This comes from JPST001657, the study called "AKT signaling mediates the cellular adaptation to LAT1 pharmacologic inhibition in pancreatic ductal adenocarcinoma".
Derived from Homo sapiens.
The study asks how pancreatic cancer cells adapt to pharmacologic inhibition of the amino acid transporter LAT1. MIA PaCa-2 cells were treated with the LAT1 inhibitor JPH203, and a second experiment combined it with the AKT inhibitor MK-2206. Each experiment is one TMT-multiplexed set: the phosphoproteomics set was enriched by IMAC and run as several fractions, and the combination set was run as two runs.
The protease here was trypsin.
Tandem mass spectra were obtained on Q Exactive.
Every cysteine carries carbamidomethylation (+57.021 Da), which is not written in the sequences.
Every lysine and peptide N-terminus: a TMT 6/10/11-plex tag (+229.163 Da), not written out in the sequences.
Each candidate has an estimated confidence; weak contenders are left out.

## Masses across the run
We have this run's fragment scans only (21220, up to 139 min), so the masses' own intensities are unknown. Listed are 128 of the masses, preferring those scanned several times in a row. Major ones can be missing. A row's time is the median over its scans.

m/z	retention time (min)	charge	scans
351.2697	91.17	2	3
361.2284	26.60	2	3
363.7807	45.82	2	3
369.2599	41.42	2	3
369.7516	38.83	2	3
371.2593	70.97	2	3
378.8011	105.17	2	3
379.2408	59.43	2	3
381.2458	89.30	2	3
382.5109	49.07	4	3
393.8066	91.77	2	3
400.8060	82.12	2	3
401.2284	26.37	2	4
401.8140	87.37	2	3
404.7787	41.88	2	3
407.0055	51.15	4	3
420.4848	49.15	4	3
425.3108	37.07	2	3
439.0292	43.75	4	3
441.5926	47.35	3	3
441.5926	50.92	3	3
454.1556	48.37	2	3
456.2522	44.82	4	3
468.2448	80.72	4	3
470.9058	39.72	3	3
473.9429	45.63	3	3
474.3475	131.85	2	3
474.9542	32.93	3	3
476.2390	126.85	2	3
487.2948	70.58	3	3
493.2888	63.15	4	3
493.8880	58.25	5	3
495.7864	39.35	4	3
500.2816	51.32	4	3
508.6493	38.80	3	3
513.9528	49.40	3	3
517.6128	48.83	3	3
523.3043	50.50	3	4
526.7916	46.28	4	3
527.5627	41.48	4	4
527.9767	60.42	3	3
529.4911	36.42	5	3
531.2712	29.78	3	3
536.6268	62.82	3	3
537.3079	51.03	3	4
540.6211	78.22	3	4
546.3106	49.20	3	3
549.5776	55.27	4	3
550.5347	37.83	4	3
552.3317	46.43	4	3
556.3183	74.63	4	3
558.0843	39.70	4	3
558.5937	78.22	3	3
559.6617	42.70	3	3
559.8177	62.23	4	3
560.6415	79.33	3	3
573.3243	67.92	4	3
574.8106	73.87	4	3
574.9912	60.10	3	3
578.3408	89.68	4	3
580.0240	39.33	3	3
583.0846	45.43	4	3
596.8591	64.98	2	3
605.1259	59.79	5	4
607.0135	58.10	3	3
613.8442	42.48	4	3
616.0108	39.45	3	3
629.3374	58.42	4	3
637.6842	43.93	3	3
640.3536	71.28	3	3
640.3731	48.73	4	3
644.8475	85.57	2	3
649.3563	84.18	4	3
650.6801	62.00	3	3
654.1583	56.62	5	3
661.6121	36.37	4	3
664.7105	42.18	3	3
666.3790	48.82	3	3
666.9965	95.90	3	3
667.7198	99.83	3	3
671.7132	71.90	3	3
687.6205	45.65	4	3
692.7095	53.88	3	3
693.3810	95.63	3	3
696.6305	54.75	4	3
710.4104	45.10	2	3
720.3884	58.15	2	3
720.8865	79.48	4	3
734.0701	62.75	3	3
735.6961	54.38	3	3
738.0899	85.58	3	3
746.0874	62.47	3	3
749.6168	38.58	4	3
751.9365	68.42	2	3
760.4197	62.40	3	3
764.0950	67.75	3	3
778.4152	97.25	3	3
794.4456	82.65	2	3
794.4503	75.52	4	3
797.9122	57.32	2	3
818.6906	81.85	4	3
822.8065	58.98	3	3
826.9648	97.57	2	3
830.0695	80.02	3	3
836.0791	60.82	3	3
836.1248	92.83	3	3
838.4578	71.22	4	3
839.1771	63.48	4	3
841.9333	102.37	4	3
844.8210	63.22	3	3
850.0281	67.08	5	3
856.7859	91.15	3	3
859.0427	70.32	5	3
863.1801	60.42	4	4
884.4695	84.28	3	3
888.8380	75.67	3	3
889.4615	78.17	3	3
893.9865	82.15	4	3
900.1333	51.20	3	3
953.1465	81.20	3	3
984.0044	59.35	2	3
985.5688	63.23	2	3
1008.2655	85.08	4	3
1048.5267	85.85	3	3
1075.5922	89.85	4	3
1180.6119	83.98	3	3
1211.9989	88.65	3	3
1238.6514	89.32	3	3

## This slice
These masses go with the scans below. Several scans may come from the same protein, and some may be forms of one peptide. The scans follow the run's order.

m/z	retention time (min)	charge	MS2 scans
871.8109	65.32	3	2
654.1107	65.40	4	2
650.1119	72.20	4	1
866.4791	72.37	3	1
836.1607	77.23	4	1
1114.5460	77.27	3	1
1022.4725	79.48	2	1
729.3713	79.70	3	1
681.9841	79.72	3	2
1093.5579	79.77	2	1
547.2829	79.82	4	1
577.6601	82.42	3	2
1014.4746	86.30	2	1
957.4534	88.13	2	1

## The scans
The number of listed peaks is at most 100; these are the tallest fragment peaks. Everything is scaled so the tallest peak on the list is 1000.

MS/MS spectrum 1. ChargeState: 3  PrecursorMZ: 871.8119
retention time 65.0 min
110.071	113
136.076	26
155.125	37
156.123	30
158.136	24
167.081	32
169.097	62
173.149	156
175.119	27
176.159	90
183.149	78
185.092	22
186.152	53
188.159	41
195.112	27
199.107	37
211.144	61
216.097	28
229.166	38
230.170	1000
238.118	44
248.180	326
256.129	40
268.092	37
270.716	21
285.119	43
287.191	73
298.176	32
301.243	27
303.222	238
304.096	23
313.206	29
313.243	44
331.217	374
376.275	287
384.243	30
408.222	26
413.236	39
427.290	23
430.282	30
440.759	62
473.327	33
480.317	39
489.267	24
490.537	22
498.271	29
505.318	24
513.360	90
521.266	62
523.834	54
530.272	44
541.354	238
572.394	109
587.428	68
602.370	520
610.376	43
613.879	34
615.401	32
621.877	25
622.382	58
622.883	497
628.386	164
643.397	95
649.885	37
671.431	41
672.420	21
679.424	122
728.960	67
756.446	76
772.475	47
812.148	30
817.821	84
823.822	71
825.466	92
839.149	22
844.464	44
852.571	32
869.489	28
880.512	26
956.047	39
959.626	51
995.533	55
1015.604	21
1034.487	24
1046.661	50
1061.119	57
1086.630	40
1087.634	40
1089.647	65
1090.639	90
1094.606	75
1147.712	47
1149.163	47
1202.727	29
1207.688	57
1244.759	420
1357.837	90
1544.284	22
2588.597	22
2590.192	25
What it could be:
- TPLSQS(ph)M(ox)SVLPTSKPEK [firm]
Fragment annotation:
y1 376.275
y2 505.318
y3 602.370
y4 959.626
y4 2+ 480.317
y5 1046.661
y5 2+ 523.834
y6 1147.712
y7 1244.759
y7 2+ 622.883
y8 1357.837
y8 2+ 679.424
y9 2+ 728.960
y10 2+ 772.475
b1 331.217
b3 541.354
b4 628.386
b5 756.446
y7-H2O 2+ 613.879
y12-H3PO4 2+ 880.512
b4-H2O 610.376
b6-H3PO4 825.466
a1 303.222
a3 513.360
p-H3PO4 3+ 839.149
PL-CO internal 183.149
PT internal 199.107
PL internal 211.144
SQ internal 216.097
PLS internal 298.176
PTSK internal 643.397
PTSKPE internal 869.489
intact tag 230.170

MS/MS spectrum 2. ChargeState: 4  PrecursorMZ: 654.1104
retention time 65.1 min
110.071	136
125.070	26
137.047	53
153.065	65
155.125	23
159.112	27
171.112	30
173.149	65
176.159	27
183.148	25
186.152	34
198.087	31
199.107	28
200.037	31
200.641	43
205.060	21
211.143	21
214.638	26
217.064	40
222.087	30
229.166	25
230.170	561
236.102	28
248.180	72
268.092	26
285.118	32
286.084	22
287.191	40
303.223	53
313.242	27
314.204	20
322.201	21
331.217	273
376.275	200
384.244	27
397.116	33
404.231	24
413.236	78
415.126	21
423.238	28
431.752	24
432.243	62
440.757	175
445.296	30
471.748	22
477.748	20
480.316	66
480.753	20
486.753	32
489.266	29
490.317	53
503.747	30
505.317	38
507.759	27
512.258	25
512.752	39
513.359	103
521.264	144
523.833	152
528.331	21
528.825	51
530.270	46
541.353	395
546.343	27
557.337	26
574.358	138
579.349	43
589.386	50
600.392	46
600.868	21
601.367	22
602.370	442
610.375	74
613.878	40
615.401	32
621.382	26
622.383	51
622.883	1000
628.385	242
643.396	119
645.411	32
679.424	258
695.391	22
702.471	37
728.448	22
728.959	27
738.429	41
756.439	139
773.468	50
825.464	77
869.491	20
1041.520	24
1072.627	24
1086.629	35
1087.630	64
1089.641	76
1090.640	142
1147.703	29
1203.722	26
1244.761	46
The same neutral mass as scan 1, in a different charge state and at about the same time. Recurring here: that scan's y3, y4 2+, y5 2+, y6, y7, y7 2+, y8 2+ and y9 2+.
What it could be:
- TPLSQS(ph)M(ox)SVLPTSKPEK [firm]
Fragment annotation:
y1 376.275
y2 505.317
y3 602.370
y4 2+ 480.316
y5 2+ 523.833
y6 1147.703
y6 2+ 574.358
y7 1244.761
y7 2+ 622.883
y8 2+ 679.424
y9 2+ 728.959
b1 331.217
b3 541.353
b4 628.385
b5 756.439
y7-H2O 2+ 613.878
b4-H2O 610.375
b5-H2O 738.429
b6-H3PO4 825.464
a1 303.223
a3 513.359
a4 600.392
a5 728.448
PT-CO internal 171.112
PL-CO internal 183.148
PT internal 199.107
PL internal 211.143
SK internal 445.296
TSK-H2O internal 528.331
TSK internal 546.343
PTSK internal 643.396
PTSKPE internal 869.491
intact tag 230.170

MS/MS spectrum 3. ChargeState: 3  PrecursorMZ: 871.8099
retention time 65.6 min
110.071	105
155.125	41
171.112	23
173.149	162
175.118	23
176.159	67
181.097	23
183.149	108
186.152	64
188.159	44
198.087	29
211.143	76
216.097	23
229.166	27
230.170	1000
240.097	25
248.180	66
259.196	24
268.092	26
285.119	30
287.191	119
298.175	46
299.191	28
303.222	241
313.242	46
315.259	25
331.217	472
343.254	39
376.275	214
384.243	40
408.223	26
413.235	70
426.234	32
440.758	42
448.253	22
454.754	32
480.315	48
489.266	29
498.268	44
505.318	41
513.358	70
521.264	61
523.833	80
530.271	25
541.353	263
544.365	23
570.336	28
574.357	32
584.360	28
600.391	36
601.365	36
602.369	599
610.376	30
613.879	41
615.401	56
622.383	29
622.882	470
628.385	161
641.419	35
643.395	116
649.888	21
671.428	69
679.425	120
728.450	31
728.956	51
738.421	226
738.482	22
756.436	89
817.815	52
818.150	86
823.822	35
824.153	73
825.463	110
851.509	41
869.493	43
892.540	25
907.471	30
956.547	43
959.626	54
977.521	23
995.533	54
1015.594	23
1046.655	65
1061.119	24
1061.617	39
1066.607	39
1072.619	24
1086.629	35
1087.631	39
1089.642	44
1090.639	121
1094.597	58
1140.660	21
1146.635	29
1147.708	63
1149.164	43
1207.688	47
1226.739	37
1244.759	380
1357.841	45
The same neutral mass as scan 2, in a different charge state and at about the same time. Recurring here: that scan's y4 2+, y5 2+, y6, y6 2+, y7, y7 2+, y8 2+ and y9 2+.
What it could be:
- TPLSQS(ph)M(ox)SVLPTSKPEK [good]
- TPLSQSM(ox)S(ph)VLPTSKPEK [speculative]
Fragment annotation under the best match:
y1 376.275
y2 505.318
y3 602.369
y4 959.626
y4 2+ 480.315
y5 1046.655
y5 2+ 523.833
y6 1147.708
y6 2+ 574.357
y7 1244.759
y7 2+ 622.882
y8 1357.841
y8 2+ 679.425
y9 2+ 728.956
b1 331.217
b3 541.353
b4 628.385
b5 756.436
y3-H2O 584.360
y7-H2O 1226.739
y7-H2O 2+ 613.879
b4-H2O 610.376
b6-H3PO4 825.463
a1 303.222
a3 513.358
a4 600.391
a5 728.450
PL-CO internal 183.149
SQ-H2O internal 198.087
PL internal 211.143
SQ internal 216.097
PLS internal 298.175
PLSQ internal 426.234
PTSK internal 643.395
PTSKPE internal 869.493
intact tag 230.170

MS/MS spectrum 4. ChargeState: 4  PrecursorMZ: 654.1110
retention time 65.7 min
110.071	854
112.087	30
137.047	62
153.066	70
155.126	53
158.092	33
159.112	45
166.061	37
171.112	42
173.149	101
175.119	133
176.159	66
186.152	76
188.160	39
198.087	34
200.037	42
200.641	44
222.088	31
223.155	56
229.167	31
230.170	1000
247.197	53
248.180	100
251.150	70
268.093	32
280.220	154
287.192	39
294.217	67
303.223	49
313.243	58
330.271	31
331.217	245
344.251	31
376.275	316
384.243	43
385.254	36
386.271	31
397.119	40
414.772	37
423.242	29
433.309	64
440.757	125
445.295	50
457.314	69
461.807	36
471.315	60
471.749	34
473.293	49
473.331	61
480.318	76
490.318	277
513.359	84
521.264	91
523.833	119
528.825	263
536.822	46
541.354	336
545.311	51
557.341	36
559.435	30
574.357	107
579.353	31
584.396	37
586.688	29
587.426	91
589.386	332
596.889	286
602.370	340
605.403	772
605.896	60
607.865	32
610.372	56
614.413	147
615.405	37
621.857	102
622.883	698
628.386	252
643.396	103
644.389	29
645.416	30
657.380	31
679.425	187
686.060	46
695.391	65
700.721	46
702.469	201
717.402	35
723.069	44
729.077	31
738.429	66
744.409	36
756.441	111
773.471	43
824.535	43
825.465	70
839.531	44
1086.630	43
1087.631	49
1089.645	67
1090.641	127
Same neutral mass as scan 1, in a different charge state. Shared peaks include that scan's b4, b5, y1, y3, y4 2+, y5 2+, y7 2+ and y8 2+.
What it could be:
- TPLSQS(ph)M(ox)SVLPTSKPEK [tentative]
- TPLSQSM(ox)S(ph)VLPTSKPEK [tentative]
Fragment annotation under the best match:
y1 376.275
y3 602.370
y4 2+ 480.318
y5 2+ 523.833
y6 2+ 574.357
y7 2+ 622.883
y8 2+ 679.425
b1 331.217
b3 541.354
b4 628.386
b5 756.441
y4-H2O 2+ 471.315
b4-H2O 610.372
b5-H2O 738.429
b6-H3PO4 825.465
a1 303.223
a3 513.359
PTSK internal 643.396
intact tag 230.170

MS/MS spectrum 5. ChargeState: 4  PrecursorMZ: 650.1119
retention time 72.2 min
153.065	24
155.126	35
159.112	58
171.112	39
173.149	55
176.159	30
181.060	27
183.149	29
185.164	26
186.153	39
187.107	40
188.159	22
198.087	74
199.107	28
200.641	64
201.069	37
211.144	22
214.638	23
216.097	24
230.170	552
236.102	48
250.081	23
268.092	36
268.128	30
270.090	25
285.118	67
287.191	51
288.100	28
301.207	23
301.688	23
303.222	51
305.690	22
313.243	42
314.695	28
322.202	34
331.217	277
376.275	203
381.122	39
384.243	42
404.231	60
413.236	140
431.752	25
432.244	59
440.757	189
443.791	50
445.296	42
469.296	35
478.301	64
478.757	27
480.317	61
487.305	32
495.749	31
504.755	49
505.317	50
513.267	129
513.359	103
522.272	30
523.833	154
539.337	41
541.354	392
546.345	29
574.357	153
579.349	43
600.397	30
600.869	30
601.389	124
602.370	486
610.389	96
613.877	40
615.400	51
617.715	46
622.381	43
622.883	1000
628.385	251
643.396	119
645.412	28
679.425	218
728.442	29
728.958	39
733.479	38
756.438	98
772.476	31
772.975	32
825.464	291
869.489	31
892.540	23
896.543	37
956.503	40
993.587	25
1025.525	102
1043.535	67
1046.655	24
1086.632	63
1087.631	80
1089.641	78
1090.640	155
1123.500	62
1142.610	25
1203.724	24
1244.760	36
Relative to scan 3, this peptide measures about 15.99 Da lighter. The peaks in common include that scan's y4 2+, y5, y5 2+, y6 2+, y7, y7 2+, y8 2+ and y9 2+.
What it could be:
- TPLSQS(ph)MSVLPTSKPEK [firm]
Fragment annotation:
y1 376.275
y2 505.317
y3 602.370
y3 2+ 301.688
y4 2+ 480.317
y5 1046.655
y5 2+ 523.833
y6 2+ 574.357
y7 1244.760
y7 2+ 622.883
y8 2+ 679.425
y9 2+ 728.958
y10 2+ 772.476
b1 331.217
b3 541.354
b4 628.385
b5 756.438
y2-H2O 487.305
y7-H2O 2+ 613.877
b6-H3PO4 825.464
b7-H3PO4 956.503
b8-H3PO4 1043.535
b8-H2O 1123.500
b9-H3PO4 1142.610
a1 303.222
a3 513.359
SV-CO internal 159.112
PT-CO internal 171.112
PL-CO internal 183.149
SV internal 187.107
SQ-H2O internal 198.087
PT internal 199.107
PL internal 211.144
SQ internal 216.097
SK internal 445.296
TSK internal 546.345
PTSK internal 643.396
PTSKPE internal 869.489
intact tag 230.170
y10 2+ 13C 772.975

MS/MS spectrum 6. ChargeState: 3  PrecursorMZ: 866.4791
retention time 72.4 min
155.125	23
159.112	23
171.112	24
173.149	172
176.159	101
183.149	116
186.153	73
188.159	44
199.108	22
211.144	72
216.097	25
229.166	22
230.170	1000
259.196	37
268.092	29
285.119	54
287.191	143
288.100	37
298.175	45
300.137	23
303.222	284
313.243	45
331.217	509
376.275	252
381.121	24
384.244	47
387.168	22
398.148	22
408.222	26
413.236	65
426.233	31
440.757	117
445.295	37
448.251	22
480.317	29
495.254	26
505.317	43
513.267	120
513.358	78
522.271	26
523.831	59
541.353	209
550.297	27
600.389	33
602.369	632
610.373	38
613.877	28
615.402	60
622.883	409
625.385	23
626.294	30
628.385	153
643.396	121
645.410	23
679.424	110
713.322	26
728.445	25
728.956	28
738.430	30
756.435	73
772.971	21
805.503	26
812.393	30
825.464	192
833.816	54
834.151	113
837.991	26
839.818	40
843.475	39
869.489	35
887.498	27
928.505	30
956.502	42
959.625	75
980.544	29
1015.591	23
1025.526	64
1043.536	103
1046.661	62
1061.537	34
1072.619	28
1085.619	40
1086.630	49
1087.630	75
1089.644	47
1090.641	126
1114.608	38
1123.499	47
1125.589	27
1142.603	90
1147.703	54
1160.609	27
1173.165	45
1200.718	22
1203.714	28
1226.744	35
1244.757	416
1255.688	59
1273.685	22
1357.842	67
The same neutral mass as scan 5, at another charge and at about the same time. Shared peaks include scan 5's y3, y4 2+, y5, y5 2+, y7, y7 2+, y8 2+ and y9 2+.
What it could be:
- TPLSQS(ph)MSVLPTSKPEK [good]
Fragment annotation:
y1 376.275
y2 505.317
y3 602.369
y4 959.625
y4 2+ 480.317
y5 1046.661
y5 2+ 523.831
y6 1147.703
y7 1244.757
y7 2+ 622.883
y8 1357.842
y8 2+ 679.424
y9 2+ 728.956
y11 2+ 837.991
b1 331.217
b3 541.353
b4 628.385
y7-H2O 1226.744
y7-H2O 2+ 613.877
y16-NH3 2+ 1125.589
b4-H2O 610.373
b5-H2O 738.430
b6-H3PO4 825.464
b7-H3PO4 956.502
b8-H3PO4 1043.536
b8-H2O 1123.499
b9-H3PO4 1142.603
b10-H3PO4 1255.688
a1 303.222
a3 513.358
a4 600.389
p-H3PO4 3+ 833.816
PT-CO internal 171.112
PL-CO internal 183.149
PT internal 199.108
PL internal 211.144
SQ internal 216.097
PLS internal 298.175
PLSQ internal 426.233
SK internal 445.295
PTSK internal 643.396
PTSKPE internal 869.489
intact tag 230.170
p-H3PO4 3+ 13C 834.151

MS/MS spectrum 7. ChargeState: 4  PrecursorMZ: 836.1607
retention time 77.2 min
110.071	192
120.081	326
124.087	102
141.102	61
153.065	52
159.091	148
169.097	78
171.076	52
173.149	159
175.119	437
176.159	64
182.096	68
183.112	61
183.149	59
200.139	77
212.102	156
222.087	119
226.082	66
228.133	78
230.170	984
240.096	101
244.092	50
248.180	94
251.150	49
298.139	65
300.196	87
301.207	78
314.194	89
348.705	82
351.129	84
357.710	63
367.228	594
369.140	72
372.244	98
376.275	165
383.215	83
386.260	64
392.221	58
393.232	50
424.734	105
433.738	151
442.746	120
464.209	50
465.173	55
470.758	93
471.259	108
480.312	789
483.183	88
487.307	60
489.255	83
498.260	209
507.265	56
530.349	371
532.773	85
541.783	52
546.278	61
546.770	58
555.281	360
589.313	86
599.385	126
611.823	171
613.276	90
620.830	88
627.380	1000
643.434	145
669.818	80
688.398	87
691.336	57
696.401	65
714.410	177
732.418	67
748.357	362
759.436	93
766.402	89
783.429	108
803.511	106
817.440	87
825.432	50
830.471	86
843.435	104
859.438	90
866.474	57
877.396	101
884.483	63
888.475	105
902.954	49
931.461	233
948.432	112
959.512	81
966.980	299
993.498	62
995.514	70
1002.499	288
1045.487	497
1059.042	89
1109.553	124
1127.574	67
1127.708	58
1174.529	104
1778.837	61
What it could be:
- HLFSS(ph)TENLAAGSWKEPAEGGGLSSDR [good]
- HLFSST(ph)ENLAAGSWKEPAEGGGLSSDR [speculative]
Fragment annotation under the best match:
y1 175.119
y4 464.209
y7 691.336
y8 748.357
y9 877.396
y10 948.432
y11 1045.487
y12 1174.529
y13 2+ 766.402
y14 2+ 859.438
y15 2+ 902.954
y16 2+ 931.461
y17 2+ 966.980
y18 2+ 1002.499
y19 2+ 1059.042
b1 367.228
b2 480.312
b3 627.380
b3 2+ 314.194
b4 714.410
b4 2+ 357.710
b8 2+ 613.276
b9 2+ 669.818
y18-H2O 2+ 993.498
b4-H2O 696.401
b4-H2O 2+ 348.705
b5-H3PO4 783.429
b5-H3PO4 2+ 392.221
b6-H3PO4 884.483
b6-H3PO4 2+ 442.746
b7-H3PO4 2+ 507.265
b8-H3PO4 1127.574
b9-H3PO4 2+ 620.830
a3 599.385
PA-CO internal 141.102
PA internal 169.097
NL-CO internal 200.139
EN-H2O internal 226.082
NL internal 228.133
EN internal 244.092
EPA internal 298.139
KE internal 487.307
GSWK internal 688.398
H immonium 110.071
F immonium 120.081
W immonium 159.091
intact tag 230.170

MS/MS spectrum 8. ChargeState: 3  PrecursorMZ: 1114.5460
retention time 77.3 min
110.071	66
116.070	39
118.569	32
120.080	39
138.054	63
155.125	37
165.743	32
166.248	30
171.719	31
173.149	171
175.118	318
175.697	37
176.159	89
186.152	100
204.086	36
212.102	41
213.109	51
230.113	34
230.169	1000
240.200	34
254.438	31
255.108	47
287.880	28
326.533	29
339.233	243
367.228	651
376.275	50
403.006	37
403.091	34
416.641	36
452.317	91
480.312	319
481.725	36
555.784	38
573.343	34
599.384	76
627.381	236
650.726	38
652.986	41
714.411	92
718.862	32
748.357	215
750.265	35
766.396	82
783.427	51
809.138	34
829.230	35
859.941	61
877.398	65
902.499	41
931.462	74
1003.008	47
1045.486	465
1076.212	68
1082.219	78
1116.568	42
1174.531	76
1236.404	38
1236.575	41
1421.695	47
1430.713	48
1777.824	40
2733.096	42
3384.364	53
Same neutral mass as scan 7, in a different charge state and at about the same time. The peaks in common include that scan's b4, y1, y8, y9, y11, y12, y13 2+ and y16 2+.
What it could be:
- HLFSS(ph)TENLAAGSWKEPAEGGGLSSDR [tentative]
- HLFSST(ph)ENLAAGSWKEPAEGGGLSSDR [speculative]
- HLFSSTENLAAGS(ph)WKEPAEGGGLSSDR [speculative]
Fragment annotation under the best match:
y1 175.118
y8 748.357
y9 877.398
y11 1045.486
y12 1174.531
y13 2+ 766.396
y16 2+ 931.462
b1 367.228
b2 480.312
b3 627.381
b4 714.411
b5-H3PO4 783.427
b23-H2O 2+ 1430.713
a1 339.233
a2 452.317
a3 599.384
H immonium 110.071
F immonium 120.080
intact tag 230.169

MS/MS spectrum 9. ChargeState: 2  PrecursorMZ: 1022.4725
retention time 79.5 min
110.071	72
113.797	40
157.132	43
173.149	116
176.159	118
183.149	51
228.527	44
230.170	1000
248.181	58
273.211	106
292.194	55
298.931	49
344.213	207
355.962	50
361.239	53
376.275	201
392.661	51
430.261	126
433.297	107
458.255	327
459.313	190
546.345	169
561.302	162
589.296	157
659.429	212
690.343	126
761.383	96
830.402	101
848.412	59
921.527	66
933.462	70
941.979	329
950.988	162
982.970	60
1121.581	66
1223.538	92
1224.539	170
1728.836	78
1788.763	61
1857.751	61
What it could be:
- NNMTASMFDLS(ph)M(ox)K [good]
- NNMTASM(ox)FDLS(ph)MK [speculative]
Fragment annotation under the best match:
y1 376.275
b1 344.213
b2 458.255
b3 589.296
b4 690.343
b5 761.383
b6 848.412
y2-CH4SO 459.313
b6-H2O 830.402
b9-H2O 1223.538
a2 430.261
a3 561.302
intact tag 230.170

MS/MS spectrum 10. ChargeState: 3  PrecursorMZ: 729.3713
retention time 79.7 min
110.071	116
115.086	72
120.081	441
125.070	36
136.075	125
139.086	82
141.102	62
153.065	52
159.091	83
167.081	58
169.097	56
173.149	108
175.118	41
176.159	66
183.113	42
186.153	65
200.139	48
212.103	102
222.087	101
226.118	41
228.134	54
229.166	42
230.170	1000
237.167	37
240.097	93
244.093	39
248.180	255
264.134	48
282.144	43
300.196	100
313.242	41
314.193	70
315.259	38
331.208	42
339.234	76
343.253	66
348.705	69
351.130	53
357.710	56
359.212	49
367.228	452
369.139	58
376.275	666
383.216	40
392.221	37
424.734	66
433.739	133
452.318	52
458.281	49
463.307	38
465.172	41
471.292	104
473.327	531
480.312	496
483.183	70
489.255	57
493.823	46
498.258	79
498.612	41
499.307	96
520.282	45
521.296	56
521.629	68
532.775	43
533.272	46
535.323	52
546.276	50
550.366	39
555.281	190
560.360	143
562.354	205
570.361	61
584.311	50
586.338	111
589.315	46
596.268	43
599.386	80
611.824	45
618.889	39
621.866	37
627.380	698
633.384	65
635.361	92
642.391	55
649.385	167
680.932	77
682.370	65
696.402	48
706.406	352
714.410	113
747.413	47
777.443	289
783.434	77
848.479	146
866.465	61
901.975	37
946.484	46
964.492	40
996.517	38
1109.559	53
Against scan 7, this peptide measures about 1155.52 Da lighter. The peaks in common include scan 7's b1, b2, b3, b3 2+, b4 and b4 2+.
What it could be:
- HLFSS(ph)TENLAAGSWK [good]
- HLFSST(ph)ENLAAGSWK [speculative]
Fragment annotation under the best match:
y1 376.275
y2 562.354
y3 649.385
y4 706.406
y5 777.443
y6 848.479
b1 367.228
b2 480.312
b3 627.380
b3 2+ 314.193
b4 714.410
b4 2+ 357.710
b4-H2O 696.402
b4-H2O 2+ 348.705
b5-H3PO4 783.434
b5-H3PO4 2+ 392.221
a1 339.234
a2 452.318
a3 599.386
NL-CO internal 200.139
NL internal 228.134
EN internal 244.093
H immonium 110.071
F immonium 120.081
W immonium 159.091
intact tag 230.170

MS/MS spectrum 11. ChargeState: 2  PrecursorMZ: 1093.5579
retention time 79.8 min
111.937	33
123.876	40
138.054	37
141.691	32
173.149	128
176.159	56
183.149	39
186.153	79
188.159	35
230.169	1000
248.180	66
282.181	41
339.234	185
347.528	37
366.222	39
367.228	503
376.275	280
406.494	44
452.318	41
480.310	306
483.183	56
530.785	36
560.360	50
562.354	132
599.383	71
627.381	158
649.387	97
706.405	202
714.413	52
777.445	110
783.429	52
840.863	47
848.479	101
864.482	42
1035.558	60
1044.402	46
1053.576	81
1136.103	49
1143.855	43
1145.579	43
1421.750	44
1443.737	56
Same neutral mass as scan 10, at another charge and at about the same time. The peaks in common include scan 10's b3, b4, y1, y2, y3, y4, y5 and y6.
What it could be:
- HLFSS(ph)TENLAAGSWK [fair]
- HLFSST(ph)ENLAAGSWK [speculative]
Fragment annotation under the best match:
y1 376.275
y2 562.354
y3 649.387
y4 706.405
y5 777.445
y6 848.479
b1 367.228
b2 480.310
b3 627.381
b4 714.413
b5-H3PO4 783.429
a1 339.234
a2 452.318
a3 599.383
intact tag 230.169

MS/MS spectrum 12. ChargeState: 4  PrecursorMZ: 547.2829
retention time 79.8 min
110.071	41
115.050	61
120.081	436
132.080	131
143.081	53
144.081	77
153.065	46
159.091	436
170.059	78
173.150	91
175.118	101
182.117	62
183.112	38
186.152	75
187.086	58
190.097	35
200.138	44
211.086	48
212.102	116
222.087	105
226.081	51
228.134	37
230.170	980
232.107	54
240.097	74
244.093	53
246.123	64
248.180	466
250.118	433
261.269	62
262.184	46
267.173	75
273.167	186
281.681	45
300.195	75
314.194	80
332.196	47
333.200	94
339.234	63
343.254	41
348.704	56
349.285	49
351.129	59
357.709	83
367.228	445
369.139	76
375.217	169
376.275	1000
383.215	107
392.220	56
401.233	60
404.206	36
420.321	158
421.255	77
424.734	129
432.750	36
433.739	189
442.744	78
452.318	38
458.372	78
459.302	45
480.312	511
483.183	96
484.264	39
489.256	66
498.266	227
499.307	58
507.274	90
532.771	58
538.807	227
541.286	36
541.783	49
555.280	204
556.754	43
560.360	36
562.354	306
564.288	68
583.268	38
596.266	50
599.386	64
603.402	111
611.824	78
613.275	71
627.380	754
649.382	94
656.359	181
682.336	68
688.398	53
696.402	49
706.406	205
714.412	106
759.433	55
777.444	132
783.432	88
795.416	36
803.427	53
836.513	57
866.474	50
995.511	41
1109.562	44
The same neutral mass as scan 10, in a different charge state and at about the same time. Shared peaks include that scan's b3 2+, b4, b4 2+, y1, y2, y3, y4 and y5.
What it could be:
- HLFSS(ph)TENLAAGSWK [good]
- HLFSST(ph)ENLAAGSWK [speculative]
Fragment annotation under the best match:
y1 376.275
y2 562.354
y2 2+ 281.681
y3 649.382
y4 706.406
y5 777.444
b1 367.228
b2 480.312
b3 627.380
b3 2+ 314.194
b4 714.412
b4 2+ 357.709
b8 2+ 613.275
y2-NH3 2+ 273.167
y4-H2O 688.398
y5-H2O 759.433
b4-H2O 696.402
b4-H2O 2+ 348.704
b5-H3PO4 783.432
b5-H3PO4 2+ 392.220
b6-H3PO4 2+ 442.744
b8-H3PO4 2+ 564.288
a1 339.234
a2 452.318
a3 599.386
AA internal 143.081
NL-CO internal 200.138
EN-H2O internal 226.081
NL internal 228.134
EN internal 244.093
H immonium 110.071
F immonium 120.081
W immonium 159.091
intact tag 230.170

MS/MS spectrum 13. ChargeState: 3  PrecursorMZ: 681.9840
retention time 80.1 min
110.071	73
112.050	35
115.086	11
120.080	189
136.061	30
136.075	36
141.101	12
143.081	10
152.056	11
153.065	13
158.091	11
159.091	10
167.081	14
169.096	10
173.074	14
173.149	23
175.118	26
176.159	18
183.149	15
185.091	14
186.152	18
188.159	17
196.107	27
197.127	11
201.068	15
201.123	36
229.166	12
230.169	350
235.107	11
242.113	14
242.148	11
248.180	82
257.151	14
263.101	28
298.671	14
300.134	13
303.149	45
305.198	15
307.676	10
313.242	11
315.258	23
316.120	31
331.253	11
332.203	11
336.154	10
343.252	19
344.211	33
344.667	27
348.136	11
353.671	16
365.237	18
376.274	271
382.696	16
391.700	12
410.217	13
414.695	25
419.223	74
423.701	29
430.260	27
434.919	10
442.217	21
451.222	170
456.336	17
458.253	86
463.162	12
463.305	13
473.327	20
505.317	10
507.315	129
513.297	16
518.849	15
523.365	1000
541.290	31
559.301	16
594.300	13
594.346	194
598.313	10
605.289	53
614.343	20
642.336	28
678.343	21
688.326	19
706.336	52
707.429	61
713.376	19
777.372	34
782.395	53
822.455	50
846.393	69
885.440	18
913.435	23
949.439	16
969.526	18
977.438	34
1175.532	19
The same neutral mass as scan 9, in a different charge state. A modification may sit on another residue here, which would move the fragments between the two sites. Shared peaks include scan 9's b1, b2 and y1.
What it could be:
- NNM(ox)TAS(ph)MFDLSMK [firm]
Fragment annotation:
y1 376.274
y2 507.315
y3 594.346
y4 707.429
y5 822.455
y6 969.526
b1 344.211
b2 458.253
b3 605.289
b4 706.336
b5 777.372
b3-CH4SO 541.290
b4-CH4SO 642.336
b4-H2O 688.326
b5-CH4SO 713.376
b6-H3PO4 846.393
b7-H3PO4 977.438
a2 430.260
a4 678.343
F immonium 120.080
intact tag 230.169

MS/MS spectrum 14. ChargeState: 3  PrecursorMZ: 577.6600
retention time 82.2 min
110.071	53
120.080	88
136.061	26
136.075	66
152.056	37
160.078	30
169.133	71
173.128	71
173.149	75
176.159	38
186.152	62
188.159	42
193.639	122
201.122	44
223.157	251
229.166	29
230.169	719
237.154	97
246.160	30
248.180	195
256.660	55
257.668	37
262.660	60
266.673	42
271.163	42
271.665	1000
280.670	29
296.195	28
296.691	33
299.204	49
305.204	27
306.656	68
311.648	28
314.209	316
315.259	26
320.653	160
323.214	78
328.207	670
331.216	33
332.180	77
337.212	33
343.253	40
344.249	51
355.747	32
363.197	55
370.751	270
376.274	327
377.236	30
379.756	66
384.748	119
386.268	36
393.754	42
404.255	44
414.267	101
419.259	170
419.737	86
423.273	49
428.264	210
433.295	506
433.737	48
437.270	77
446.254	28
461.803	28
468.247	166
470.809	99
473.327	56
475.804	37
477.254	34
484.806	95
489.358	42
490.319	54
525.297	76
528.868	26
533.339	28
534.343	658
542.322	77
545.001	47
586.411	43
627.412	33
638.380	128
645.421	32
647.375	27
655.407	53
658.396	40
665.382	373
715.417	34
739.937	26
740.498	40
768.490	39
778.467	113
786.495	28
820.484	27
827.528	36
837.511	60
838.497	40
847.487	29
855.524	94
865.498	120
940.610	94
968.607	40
What it could be:
- RSS(ph)LLSLMTGK [good]
Fragment annotation:
y1 376.274
y2 433.295
y3 534.343
y4 665.382
y5 778.467
y6 865.498
b1 386.268
b1 2+ 193.639
b2 2+ 237.154
b3 2+ 320.653
b5 2+ 433.737
b6 2+ 477.254
y4-H2O 647.375
y6-H2O 847.487
b3-H3PO4 542.322
b3-H3PO4 2+ 271.665
b3-H2O 2+ 311.648
b4-H3PO4 655.407
b4-H3PO4 2+ 328.207
b5-H3PO4 768.490
b5-H3PO4 2+ 384.748
b6-H3PO4 855.524
b6-H3PO4 2+ 428.264
b6-H2O 2+ 468.247
b7-H3PO4 968.607
b7-H3PO4 2+ 484.806
p-H3PO4 3+ 545.001
LS-CO internal 173.128
LS internal 201.122
intact tag 230.169

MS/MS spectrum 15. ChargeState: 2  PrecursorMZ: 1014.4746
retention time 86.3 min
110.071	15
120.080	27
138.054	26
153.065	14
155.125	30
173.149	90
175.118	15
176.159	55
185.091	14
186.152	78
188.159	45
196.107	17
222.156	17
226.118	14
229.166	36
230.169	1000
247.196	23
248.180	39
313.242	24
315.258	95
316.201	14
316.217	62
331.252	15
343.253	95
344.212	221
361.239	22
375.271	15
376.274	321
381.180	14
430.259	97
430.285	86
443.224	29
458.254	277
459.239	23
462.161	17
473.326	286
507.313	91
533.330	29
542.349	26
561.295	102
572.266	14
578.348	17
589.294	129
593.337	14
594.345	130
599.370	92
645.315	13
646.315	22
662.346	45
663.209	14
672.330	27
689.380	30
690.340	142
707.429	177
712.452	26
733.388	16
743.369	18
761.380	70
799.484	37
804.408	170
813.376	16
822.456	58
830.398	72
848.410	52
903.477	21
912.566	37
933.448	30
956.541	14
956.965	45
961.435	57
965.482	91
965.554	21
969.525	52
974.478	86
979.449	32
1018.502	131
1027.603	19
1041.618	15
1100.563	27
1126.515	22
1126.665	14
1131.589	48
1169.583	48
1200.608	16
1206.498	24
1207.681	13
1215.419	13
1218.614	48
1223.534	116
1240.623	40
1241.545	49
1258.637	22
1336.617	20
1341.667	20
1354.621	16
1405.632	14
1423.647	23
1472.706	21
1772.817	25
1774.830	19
Compared with scan 13, the neutral mass is about 16.00 Da lighter. Recurring here: that scan's b1, b2, y1, y2, y3, y4, y5 and y6. Shifted by that mass: that scan's b3 to 589.294, b4 to 690.340, b5 to 761.380.
What it could be:
- NNMTAS(ph)MFDLSMK [firm]
Fragment annotation:
y1 376.274
y2 507.313
y3 594.345
y4 707.429
y5 822.456
y6 969.525
y7 1100.563
b1 344.212
b2 458.254
b3 589.294
b4 690.340
b5 761.380
y8-H3PO4 1169.583
y9-H3PO4 1240.623
y10-H3PO4 1341.667
y11-H3PO4 1472.706
b3-NH3 572.266
b4-H2O 672.330
b5-H2O 743.369
b6-H3PO4 830.398
b7-H3PO4 961.435
b9-H3PO4 1223.534
b10-H3PO4 1336.617
b11-H3PO4 1423.647
a1 316.217
a2 430.259
a3 561.295
a4 662.346
a5 733.388
p-H3PO4 2+ 965.482
F immonium 120.080
intact tag 230.169

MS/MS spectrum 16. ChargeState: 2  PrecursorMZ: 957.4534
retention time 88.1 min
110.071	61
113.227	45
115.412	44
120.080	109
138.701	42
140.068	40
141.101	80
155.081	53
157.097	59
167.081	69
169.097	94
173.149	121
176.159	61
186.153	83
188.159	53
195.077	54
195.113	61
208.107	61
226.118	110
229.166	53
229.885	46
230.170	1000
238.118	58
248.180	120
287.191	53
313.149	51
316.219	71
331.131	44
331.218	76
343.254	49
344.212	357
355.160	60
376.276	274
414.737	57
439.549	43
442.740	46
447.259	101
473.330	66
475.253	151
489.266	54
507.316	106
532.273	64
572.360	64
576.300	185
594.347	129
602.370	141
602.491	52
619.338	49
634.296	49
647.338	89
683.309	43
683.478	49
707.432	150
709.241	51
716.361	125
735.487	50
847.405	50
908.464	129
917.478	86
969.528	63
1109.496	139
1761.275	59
Compared with scan 15, the neutral mass is about 114.04 Da lighter. The peaks in common include that scan's b1, y1, y2, y3, y4 and y6. Moved by the same mass: scan 15's b3 to 475.253 (b2 here), b4 to 576.300 (b3 here), b5 to 647.338 (b4 here).
What it could be:
- NMTAS(ph)MFDLSMK [firm]
Fragment annotation:
y1 376.276
y2 507.316
y3 594.347
y4 707.432
y6 969.528
b1 344.212
b2 475.253
b3 576.300
b4 647.338
b5-H3PO4 716.361
b6-H3PO4 847.405
b8-H3PO4 1109.496
a1 316.219
a2 447.259
p-H3PO4 2+ 908.464
F immonium 120.080
intact tag 230.170

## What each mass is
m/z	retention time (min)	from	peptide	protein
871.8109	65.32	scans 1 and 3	TPLSQS(ph)M(ox)SVLPTSKPEK	RAB11FIP1
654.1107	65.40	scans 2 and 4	TPLSQS(ph)M(ox)SVLPTSKPEK	RAB11FIP1
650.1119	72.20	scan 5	TPLSQS(ph)MSVLPTSKPEK	RAB11FIP1
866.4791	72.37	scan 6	TPLSQS(ph)MSVLPTSKPEK	RAB11FIP1
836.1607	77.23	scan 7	HLFSS(ph)TENLAAGSWKEPAEGGGLSSDR (site uncertain)	RAB11FIP1
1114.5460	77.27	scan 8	HLFSS(ph)TENLAAGSWKEPAEGGGLSSDR (site uncertain)	RAB11FIP1
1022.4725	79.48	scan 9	NNMTASMFDLS(ph)M(ox)K (site uncertain)	RAB11FIP1 (or a close relative)
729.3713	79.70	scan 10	HLFSS(ph)TENLAAGSWK (site uncertain)	RAB11FIP1
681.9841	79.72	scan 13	NNM(ox)TAS(ph)MFDLSMK	RAB11FIP1 (or a close relative)
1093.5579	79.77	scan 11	HLFSS(ph)TENLAAGSWK (site uncertain)	RAB11FIP1
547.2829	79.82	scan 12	HLFSS(ph)TENLAAGSWK (site uncertain)	RAB11FIP1
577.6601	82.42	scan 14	RSS(ph)LLSLMTGK	RAB11FIP1
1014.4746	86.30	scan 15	NNMTAS(ph)MFDLSMK	RAB11FIP1 (or a close relative)
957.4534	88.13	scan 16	NMTAS(ph)MFDLSMK	RAB11FIP1 (or a close relative)

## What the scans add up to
- Scans 1, 2, 3, 4, 5, 6, 7, 8, 9, 10, 11, 12, 13, 14, 15 and 16: 6 peptides of Rab11 family-interacting protein 1 (RAB11FIP1, Q6WKZ4). These scans cover residues 151-163, 229-245, 353-379 and 433-443 of its 1283 residues. 2 of the peptides could also come from a close relative.